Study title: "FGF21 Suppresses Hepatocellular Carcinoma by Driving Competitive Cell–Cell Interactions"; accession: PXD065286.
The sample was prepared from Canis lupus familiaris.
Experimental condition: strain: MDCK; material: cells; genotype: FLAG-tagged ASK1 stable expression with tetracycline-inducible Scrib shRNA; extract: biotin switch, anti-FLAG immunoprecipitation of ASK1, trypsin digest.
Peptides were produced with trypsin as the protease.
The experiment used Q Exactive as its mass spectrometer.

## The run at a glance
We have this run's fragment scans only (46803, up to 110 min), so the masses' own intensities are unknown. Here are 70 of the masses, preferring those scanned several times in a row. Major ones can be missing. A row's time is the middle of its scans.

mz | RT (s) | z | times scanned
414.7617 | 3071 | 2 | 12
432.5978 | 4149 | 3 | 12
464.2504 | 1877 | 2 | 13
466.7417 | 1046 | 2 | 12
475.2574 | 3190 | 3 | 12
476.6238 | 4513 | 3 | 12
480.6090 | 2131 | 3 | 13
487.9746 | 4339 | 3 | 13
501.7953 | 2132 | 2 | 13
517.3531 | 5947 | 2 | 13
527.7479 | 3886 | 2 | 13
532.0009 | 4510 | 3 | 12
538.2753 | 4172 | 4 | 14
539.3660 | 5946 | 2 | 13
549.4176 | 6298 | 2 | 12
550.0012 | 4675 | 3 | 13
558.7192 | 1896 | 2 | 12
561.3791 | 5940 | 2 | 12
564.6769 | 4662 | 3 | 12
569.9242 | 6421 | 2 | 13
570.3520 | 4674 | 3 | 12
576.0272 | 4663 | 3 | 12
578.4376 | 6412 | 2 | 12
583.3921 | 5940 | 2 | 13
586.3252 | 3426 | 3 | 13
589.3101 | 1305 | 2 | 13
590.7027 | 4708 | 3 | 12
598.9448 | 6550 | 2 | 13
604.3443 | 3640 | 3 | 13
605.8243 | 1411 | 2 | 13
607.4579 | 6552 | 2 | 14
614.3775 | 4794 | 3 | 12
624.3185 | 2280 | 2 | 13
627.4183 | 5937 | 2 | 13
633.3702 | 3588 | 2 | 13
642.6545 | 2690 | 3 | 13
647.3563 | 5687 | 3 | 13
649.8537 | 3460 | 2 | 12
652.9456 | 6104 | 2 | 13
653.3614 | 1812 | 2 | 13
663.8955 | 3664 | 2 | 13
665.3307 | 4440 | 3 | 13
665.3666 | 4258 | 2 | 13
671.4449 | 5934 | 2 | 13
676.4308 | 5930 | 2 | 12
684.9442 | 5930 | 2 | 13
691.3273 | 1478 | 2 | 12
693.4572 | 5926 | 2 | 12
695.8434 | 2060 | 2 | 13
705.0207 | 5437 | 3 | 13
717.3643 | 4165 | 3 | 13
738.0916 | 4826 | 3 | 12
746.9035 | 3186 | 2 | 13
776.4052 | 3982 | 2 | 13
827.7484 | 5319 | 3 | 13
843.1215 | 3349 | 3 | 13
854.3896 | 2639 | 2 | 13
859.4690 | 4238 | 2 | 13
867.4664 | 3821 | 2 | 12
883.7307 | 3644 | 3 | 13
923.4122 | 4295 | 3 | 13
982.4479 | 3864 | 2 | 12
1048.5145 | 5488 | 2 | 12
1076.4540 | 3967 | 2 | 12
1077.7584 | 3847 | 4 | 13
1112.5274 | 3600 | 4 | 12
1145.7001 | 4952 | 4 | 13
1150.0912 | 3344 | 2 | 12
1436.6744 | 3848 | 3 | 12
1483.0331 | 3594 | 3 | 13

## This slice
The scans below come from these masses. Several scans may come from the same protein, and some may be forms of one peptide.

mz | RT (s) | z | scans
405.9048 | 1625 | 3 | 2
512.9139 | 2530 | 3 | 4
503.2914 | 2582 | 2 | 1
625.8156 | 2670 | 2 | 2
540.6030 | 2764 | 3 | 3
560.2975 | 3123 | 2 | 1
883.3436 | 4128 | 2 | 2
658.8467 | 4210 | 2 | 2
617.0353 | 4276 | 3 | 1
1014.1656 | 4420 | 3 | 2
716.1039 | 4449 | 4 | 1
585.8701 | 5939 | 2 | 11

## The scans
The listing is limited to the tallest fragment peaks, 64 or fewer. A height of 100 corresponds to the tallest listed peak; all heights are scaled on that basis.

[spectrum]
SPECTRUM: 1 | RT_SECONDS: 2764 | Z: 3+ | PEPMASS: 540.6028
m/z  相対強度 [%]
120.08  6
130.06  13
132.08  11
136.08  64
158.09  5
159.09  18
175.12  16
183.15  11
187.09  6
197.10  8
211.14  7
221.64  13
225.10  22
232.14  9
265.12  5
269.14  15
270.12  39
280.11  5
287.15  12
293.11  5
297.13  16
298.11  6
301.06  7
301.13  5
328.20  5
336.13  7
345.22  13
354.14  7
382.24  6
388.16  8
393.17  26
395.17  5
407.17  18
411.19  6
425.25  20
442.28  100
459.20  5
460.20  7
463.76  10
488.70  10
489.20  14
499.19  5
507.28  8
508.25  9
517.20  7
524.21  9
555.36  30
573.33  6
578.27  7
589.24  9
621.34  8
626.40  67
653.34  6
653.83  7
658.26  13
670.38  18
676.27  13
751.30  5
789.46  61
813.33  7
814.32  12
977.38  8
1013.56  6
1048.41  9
Peak identities: 175.12: y(1), 232.14: y(2), 345.22: y(3), 442.28: y(4), 221.64: y(4) 2+, 555.36: y(5), 626.40: y(6), 789.46: y(7), 463.76: y(8) 2+, 1013.56: y(9), 507.28: y(9) 2+, 158.09: y(1)-NH3, 328.20: y(3)-NH3, 425.25: y(4)-NH3, 297.13: b(2)-H2O, 460.20: b(3)-H2O, 589.24: b(4)-H2O, 676.27: b(5)-H2O, 813.33: b(6)-H2O, 814.32: b(6)-NH3, 407.17: b(6)-H2O 2+, 977.38: b(7)-NH3, 488.70: b(7)-H2O 2+, 1048.41: b(8)-NH3, 524.21: b(8)-H2O 2+, 287.15: a(2), 183.15: int. LP-CO, 197.10: int. SH-CO, 211.14: int. LP, 225.10: int. SH, 265.12: int. YE-CO, 293.11: int. YE, 301.13: int. HY, 336.13: int. ESH-H2O, 354.14: int. ESH, 388.16: int. SHY, 459.20: int. SHYA, 517.20: int. YESH, 136.08: imm(Y), 159.09: imm(W)
Top hit: QWYESHYALPLGR 99%
Protein: 40S ribosomal protein S8 (RPS8, A0A8P0PK90)

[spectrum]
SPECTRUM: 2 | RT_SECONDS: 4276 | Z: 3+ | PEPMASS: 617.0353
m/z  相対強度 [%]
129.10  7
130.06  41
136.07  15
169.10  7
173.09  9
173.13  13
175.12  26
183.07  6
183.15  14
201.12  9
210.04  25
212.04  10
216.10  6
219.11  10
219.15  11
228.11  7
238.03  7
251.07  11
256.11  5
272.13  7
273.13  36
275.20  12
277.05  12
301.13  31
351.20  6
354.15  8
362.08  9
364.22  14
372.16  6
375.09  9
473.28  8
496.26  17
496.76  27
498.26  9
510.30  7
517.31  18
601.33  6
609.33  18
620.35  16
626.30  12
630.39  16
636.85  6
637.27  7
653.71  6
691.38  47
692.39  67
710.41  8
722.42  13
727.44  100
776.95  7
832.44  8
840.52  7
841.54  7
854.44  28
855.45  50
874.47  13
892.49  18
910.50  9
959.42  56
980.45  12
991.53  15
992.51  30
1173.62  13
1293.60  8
Peak identities: 175.12: y(1), 517.31: y(4), 630.39: y(5), 727.44: y(6), 364.22: y(6) 2+, 840.52: y(7), 201.12: b(2), 609.33: b(6), 722.42: b(7), 910.50: b(9), 892.49: b(9)-H2O, 173.13: a(2)
Top hit: LSLSHAISTVLPLTQLR 99%
Protein: Cytoplasmic dynein 1 heavy chain 1 (DYNC1H1, A0A8C0S0J3)

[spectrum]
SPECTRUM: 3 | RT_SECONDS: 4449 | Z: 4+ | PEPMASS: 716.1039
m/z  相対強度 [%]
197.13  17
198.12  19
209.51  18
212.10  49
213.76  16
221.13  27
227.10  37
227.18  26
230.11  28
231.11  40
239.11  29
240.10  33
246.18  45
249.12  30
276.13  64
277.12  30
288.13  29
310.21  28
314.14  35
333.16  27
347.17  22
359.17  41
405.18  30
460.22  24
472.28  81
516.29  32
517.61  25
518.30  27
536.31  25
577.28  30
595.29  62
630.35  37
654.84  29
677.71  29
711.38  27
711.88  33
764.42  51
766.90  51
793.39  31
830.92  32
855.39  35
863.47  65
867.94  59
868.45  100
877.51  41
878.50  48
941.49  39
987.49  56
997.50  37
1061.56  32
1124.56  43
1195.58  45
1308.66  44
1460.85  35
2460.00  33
Peak identities: 246.18: y(2), 472.28: y(4), 630.35: y(6), 987.49: y(9), 1124.56: y(10), 1195.58: y(11), 1308.66: y(12), 654.84: y(12) 2+, 711.38: y(13) 2+, 867.94: y(16) 2+, 941.49: y(17) 2+, 230.11: b(3), 766.90: y(14)-NH3 2+, 830.92: y(15)-NH3 2+, 212.10: b(3)-H2O, 359.17: b(4)-H2O, 333.16: int. QFG, 347.17: int. FQA, 405.18: int. FEQ, 711.88: y(13) 2+ 13C, 868.45: y(16) 2+ 13C
Top hit: AGTFQAFEQFGQQLLAHGHYASPEVK 90%
Protein: Spectrin alpha chain, non-erythrocytic 1 (A0A8C0MEX7)

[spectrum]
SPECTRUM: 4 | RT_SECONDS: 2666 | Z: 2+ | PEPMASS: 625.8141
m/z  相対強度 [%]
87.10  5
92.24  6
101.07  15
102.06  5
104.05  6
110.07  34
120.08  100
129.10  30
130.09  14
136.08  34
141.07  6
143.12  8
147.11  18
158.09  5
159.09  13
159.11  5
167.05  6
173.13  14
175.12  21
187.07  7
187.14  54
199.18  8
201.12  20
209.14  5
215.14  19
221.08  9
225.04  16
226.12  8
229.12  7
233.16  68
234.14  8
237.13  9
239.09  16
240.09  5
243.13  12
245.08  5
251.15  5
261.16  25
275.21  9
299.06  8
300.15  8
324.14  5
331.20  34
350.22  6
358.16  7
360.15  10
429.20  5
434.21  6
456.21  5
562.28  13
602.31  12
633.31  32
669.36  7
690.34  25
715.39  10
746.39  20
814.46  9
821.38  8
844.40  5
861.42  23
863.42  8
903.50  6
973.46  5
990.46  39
Peak identities: 175.12: y(1), 434.21: y(3), 562.28: y(4), 633.31: y(5), 746.39: y(6), 861.42: y(7), 990.46: y(8), 261.16: b(2), 158.09: y(1)-NH3, 844.40: y(7)-NH3, 233.16: a(2), 300.15: int. DIA, 358.16: int. LED, 429.20: int. EDIA, 101.07: imm(Q), 102.06: imm(E), 104.05: imm(M), 120.08: imm(F)
Top hit: FLEDIAQQMR 99%
Protein: ATP-dependent 6-phosphofructokinase (PFKP, A0A8P0SB20)

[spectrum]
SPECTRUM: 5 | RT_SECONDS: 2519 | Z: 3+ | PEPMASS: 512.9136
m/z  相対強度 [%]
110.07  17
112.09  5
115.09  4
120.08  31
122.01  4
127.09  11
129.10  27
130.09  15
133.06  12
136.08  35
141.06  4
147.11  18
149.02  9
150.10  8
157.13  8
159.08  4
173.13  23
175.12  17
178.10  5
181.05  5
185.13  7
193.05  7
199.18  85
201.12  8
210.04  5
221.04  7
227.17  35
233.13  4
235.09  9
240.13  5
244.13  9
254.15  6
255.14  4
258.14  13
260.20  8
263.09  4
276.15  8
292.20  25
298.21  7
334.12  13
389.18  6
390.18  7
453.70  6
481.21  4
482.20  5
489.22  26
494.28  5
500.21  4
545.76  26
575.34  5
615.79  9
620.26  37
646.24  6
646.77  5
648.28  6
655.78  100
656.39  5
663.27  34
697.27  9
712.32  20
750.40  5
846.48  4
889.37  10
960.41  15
Peak identities: 175.12: y(1), 663.27: y(6), 453.70: y(8) 2+, 489.22: y(9) 2+, 545.76: y(10) 2+, 620.26: y(11) 2+, 655.78: y(12) 2+, 712.32: y(13) 2+, 227.17: b(2), 298.21: b(3), 646.24: y(6)-NH3, 889.37: y(8)-NH3, 960.41: y(9)-NH3, 646.77: y(12)-H2O 2+, 199.18: a(2), 141.06: int. AS-H2O, 157.13: int. LA-CO, 159.08: int. AS, 185.13: int. LA, 193.05: int. AC[+45.9877]-CO, 221.04: int. AC[+45.9877], 235.09: int. C[+45.9877]I-CO, 263.09: int. C[+45.9877]I, 334.12: int. LAC[+45.9877], 112.09: imm(R-NH3)
Top hit: LLAC[+45.9877]IASRPGQC[+45.9877]GR 90%
Protein: 40S ribosomal protein S8 (RPS8, A0A8P0PK90)

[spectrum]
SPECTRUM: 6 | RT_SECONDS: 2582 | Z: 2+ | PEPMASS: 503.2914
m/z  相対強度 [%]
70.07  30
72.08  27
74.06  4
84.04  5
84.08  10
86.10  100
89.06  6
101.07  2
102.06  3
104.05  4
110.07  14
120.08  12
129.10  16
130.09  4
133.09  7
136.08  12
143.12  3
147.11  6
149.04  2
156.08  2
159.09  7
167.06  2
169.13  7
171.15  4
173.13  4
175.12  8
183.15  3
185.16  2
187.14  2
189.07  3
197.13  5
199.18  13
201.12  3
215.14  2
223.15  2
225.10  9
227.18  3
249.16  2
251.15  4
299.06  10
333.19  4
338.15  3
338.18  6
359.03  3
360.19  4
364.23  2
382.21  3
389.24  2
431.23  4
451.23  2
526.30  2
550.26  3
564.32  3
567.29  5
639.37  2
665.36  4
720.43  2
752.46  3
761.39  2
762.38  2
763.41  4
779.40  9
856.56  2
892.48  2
Peak identities: 175.12: y(1), 564.32: y(4), 665.36: y(5), 779.40: y(6), 892.48: y(7), 227.18: b(2), 761.39: y(6)-H2O, 762.38: y(6)-NH3, 199.18: a(2), 74.06: imm(T), 84.04: imm(E-H2O), 86.10: imm(L/I), 102.06: imm(E), 120.08: imm(F)
Top hit: LLNTFLER 70%
Protein: Cytoplasmic dynein 1 heavy chain 1 (DYNC1H1, A0A8C0S0J3), if the peptide is right

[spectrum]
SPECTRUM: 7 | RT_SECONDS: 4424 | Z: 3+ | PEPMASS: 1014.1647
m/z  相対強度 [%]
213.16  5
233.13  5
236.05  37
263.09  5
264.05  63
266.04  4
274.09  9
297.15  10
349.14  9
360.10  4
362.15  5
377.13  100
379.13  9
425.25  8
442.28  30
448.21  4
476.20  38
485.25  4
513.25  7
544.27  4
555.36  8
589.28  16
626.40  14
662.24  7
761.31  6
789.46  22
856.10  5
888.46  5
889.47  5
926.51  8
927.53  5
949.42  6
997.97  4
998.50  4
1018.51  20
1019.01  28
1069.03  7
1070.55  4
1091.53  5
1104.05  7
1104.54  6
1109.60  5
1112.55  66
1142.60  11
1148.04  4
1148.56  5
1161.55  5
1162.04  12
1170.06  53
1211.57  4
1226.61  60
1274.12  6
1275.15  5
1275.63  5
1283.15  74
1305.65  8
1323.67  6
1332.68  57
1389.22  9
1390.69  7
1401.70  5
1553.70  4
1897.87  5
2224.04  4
Relative to scan 1, the neutral mass is about 1420.69 Da heavier. The peaks in common include that scan's y(4), y(5), y(6) and y(7).
Peak identities: 442.28: y(4), 555.36: y(5), 626.40: y(6), 789.46: y(7), 926.51: y(8), 1142.60: y(10), 1305.65: y(11), 888.46: y(14) 2+, 1018.51: y(16) 2+, 1069.03: y(17) 2+, 1112.55: y(18) 2+, 1170.06: y(19) 2+, 1226.61: y(20) 2+, 1283.15: y(21) 2+, 1332.68: y(22) 2+, 1389.22: y(23) 2+, 264.05: b(2), 377.13: b(3), 476.20: b(4), 589.28: b(5), 425.25: y(4)-NH3, 1104.05: y(18)-NH3 2+, 1161.55: y(19)-NH3 2+, 1274.12: y(21)-H2O 2+, 1323.67: y(22)-H2O 2+, 360.10: b(3)-NH3, 236.05: a(2), 349.14: a(3), 448.21: a(4), 213.16: int. IV, 263.09: int. C[+45.9877]I, 362.15: int. C[+45.9877]IV, 485.25: int. HYAL, 1019.01: y(16) 2+ 13C, 1162.04: y(19)-NH3 2+ 13C
Top hit: NC[+45.9877]IVLIDSTPYRQWYESHYALPLGR 90%
Protein: 40S ribosomal protein S8 (RPS8, A0A8P0PK90)

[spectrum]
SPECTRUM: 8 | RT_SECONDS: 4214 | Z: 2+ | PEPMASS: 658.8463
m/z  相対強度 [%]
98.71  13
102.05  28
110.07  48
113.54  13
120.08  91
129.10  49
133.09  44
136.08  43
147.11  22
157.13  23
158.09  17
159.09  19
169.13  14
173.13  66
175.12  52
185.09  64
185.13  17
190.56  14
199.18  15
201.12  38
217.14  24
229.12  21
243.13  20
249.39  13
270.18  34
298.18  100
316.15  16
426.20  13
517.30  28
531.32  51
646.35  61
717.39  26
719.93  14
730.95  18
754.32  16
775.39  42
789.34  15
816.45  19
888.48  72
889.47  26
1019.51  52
Peak identities: 175.12: y(1), 531.32: y(5), 646.35: y(6), 775.39: y(7), 888.48: y(8), 1019.51: y(9), 185.09: b(2), 298.18: b(3), 158.09: y(1)-NH3, 270.18: a(3), 102.05: imm(E)
Top hit: [Acetyl]-AALMLEDGSVLR 99%
Protein: Multifunctional protein CAD (CAD, A0A8C0MFG4)

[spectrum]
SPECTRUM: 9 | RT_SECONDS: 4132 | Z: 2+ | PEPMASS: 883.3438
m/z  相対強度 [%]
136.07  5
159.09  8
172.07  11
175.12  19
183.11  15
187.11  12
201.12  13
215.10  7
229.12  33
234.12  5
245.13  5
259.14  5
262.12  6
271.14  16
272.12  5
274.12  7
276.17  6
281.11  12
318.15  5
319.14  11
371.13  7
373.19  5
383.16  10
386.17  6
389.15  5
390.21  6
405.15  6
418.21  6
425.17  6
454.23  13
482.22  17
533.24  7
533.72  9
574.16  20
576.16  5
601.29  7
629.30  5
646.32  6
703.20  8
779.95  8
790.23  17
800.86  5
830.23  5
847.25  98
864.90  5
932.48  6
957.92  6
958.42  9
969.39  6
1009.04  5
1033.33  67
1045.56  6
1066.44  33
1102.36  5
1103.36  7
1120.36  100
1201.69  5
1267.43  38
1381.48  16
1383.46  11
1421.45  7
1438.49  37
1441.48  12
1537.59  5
Peak identities: 175.12: y(1), 276.17: y(2), 425.17: y(3), 574.16: y(4), 703.20: y(5), 790.23: y(6), 847.25: y(7), 1033.33: y(8), 1120.36: y(9), 1267.43: y(10), 1381.48: y(11), 1438.49: y(12), 229.12: b(2), 646.32: b(6), 259.14: y(2)-NH3, 830.23: y(7)-NH3, 1102.36: y(9)-H2O, 482.22: b(5)-NH3, 201.12: a(2), 172.07: int. GN, 187.11: int. DV-CO, 215.10: int. DV, 234.12: int. NF-CO, 262.12: int. NF, 271.14: int. VGN, 272.12: int. DVG, 274.12: int. SW, 319.14: int. GNF, 386.17: int. DVGN, 418.21: int. VGNF, 159.09: imm(W), 1103.36: y(9)-H2O 13C
Top hit: LDVGNFSWGSEC[+45.9877]C[+45.9877]TR 90%
Protein: 40S ribosomal protein S8 (RPS8, A0A8P0PK90)

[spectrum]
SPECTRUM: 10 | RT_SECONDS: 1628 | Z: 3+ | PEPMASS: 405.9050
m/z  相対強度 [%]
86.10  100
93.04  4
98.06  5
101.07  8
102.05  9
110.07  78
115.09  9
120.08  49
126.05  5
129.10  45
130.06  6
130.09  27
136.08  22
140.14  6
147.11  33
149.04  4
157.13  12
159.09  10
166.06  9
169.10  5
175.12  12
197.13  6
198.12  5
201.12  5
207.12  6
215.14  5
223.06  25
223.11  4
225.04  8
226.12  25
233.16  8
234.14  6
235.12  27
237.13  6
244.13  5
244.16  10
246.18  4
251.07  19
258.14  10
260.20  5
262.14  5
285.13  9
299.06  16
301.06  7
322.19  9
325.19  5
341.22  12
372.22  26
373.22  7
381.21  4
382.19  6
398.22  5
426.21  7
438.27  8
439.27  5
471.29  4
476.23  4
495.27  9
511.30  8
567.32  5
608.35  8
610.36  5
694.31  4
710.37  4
Peak identities: 147.11: y(1), 372.22: y(3), 471.29: y(4), 235.12: b(2), 382.19: b(3), 495.27: b(4), 608.35: b(5), 129.10: y(1)-H2O, 130.09: y(1)-NH3, 258.14: y(2)-NH3, 207.12: a(2), 197.13: int. VP, 198.12: int. PQ-CO, 226.12: int. PQ, 237.13: int. HV, 285.13: int. HF, 325.19: int. VPQ, 398.22: int. HFL, 511.30: int. HFLI, 86.10: imm(L/I), 101.07: imm(Q), 110.07: imm(H), 120.08: imm(F)
Top hit: PHFLIHVPQK 99%
Protein: Inter-alpha-trypsin inhibitor heavy chain H1 (ITIH1, A0A8I3Q1V1)

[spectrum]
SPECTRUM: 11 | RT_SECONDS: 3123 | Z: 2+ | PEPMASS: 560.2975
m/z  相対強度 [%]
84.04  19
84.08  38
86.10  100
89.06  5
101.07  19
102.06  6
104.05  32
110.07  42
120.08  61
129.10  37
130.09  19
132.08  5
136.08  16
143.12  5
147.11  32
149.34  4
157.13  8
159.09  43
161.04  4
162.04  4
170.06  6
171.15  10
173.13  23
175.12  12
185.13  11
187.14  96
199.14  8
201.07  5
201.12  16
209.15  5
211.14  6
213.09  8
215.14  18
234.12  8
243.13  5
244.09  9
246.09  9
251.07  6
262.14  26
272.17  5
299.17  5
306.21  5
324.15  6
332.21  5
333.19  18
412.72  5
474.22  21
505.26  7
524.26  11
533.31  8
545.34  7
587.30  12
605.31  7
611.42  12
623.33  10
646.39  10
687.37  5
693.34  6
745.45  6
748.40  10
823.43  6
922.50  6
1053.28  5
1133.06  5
Peak identities: 147.11: y(1), 333.19: y(2), 533.31: y(4), 646.39: y(5), 745.45: y(6), 246.09: b(2), 129.10: y(1)-H2O, 130.09: y(1)-NH3, 84.04: imm(E-H2O), 84.08: imm(K-NH3), 86.10: imm(L/I), 102.06: imm(E), 104.05: imm(M), 159.09: imm(W)
Top hit: MNEVISLWK 90%
Protein: Spectrin alpha chain, non-erythrocytic 1 (A0A8C0MEX7)

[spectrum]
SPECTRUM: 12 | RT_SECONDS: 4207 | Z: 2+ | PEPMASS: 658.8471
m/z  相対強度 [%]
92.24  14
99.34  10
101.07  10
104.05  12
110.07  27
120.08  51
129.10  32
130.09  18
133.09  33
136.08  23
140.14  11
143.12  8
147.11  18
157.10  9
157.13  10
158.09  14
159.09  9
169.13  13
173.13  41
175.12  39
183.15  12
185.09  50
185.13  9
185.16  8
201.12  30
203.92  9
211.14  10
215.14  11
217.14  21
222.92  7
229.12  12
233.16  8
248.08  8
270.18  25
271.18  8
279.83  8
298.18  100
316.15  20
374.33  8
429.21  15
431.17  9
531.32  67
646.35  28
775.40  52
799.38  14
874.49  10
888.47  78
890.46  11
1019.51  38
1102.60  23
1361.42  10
The same precursor as scan 8 and at about the same time. Shared peaks include scan 8's b(2), b(3), y(1), y(5), y(6), y(7), y(8) and y(9).
Peak identities: 175.12: y(1), 531.32: y(5), 646.35: y(6), 775.40: y(7), 888.47: y(8), 1019.51: y(9), 185.09: b(2), 298.18: b(3), 429.21: b(4), 158.09: y(1)-NH3, 271.18: y(2)-NH3, 157.10: a(2), 270.18: a(3), 157.13: int. AL-CO, 185.13: int. AL, 104.05: imm(M)
Top hit: [Acetyl]-AALMLEDGSVLR 99%
Protein: Multifunctional protein CAD (CAD, A0A8C0MFG4)

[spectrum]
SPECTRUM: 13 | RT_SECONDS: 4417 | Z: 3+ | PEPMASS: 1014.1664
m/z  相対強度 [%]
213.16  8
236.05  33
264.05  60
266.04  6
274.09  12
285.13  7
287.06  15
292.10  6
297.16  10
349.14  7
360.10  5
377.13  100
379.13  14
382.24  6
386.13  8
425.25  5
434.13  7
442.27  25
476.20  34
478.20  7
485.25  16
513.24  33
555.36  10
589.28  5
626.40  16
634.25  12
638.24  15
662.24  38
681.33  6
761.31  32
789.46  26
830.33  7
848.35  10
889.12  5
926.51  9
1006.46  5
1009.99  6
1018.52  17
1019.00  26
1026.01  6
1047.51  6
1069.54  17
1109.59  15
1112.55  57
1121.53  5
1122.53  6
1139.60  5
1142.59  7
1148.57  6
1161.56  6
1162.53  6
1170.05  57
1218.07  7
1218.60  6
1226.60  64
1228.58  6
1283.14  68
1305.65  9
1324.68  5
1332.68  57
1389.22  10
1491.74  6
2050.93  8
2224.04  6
Same precursor as scan 7 and at about the same time. Shared peaks include scan 7's y(10), y(11), y(18) 2+, y(19) 2+, y(20) 2+, y(21) 2+, y(22) 2+ and y(23) 2+.
Peak identities: 442.27: y(4), 555.36: y(5), 626.40: y(6), 789.46: y(7), 926.51: y(8), 1142.59: y(10), 1305.65: y(11), 1491.74: y(12), 1112.55: y(18) 2+, 1170.05: y(19) 2+, 1226.60: y(20) 2+, 1283.14: y(21) 2+, 1332.68: y(22) 2+, 1389.22: y(23) 2+, 264.05: b(2), 377.13: b(3), 476.20: b(4), 589.28: b(5), 425.25: y(4)-NH3, 1009.99: y(16)-NH3 2+, 1161.56: y(19)-NH3 2+, 360.10: b(3)-NH3, 236.05: a(2), 349.14: a(3), 213.16: int. IV, 485.25: int. HYAL
Top hit: NC[+45.9877]IVLIDSTPYRQWYESHYALPLGR 90%
Protein: 40S ribosomal protein S8 (RPS8, A0A8P0PK90)

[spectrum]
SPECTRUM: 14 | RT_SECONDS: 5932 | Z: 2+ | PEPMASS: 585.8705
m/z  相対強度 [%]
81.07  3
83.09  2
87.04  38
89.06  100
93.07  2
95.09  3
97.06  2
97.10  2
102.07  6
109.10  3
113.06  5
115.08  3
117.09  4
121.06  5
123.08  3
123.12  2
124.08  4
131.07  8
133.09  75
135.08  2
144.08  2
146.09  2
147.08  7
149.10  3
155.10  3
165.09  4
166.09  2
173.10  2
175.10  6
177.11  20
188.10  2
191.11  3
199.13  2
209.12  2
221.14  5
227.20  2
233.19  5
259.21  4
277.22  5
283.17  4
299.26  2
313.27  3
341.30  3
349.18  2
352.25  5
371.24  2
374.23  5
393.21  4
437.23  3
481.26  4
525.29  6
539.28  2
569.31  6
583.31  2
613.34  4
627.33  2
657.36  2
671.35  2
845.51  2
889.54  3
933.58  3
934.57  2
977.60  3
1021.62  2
Peak identities: none
Top hit: none found

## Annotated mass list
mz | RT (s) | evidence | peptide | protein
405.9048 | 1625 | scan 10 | PHFLIHVPQK | ITIH1
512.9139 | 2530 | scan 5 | LLAC[+45.9877]IASRPGQC[+45.9877]GR | RPS8
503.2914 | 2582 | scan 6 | LLNTFLER (uncertain) | DYNC1H1, if the peptide is right
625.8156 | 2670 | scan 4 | FLEDIAQQMR | PFKP
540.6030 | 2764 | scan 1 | QWYESHYALPLGR | RPS8
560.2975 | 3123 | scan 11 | MNEVISLWK | Spectrin alpha chain, non-erythrocytic 1 (A0A8C0MEX7)
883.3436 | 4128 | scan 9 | LDVGNFSWGSEC[+45.9877]C[+45.9877]TR | RPS8
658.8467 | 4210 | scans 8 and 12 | [Acetyl]-AALMLEDGSVLR | CAD
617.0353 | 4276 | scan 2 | LSLSHAISTVLPLTQLR | DYNC1H1
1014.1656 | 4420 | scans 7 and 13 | NC[+45.9877]IVLIDSTPYRQWYESHYALPLGR | RPS8
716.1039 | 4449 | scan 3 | AGTFQAFEQFGQQLLAHGHYASPEVK | Spectrin alpha chain, non-erythrocytic 1 (A0A8C0MEX7)
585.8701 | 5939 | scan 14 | likely an ethoxylated polymer, in a series 44.026 Da apart in neutral mass | -

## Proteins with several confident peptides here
- Scans 1, 5, 7, 9 and 13: 4 peptides of 40S ribosomal protein S8 (RPS8, A0A8P0PK90). These scans cover residues 68-82, 107-131 and 179-192 of its 216 residues.
- Scans 3 and 11: 2 peptides of Spectrin alpha chain, non-erythrocytic 1 (A0A8C0MEX7). These scans cover residues 612-620 and 1344-1369 of its 2424 residues.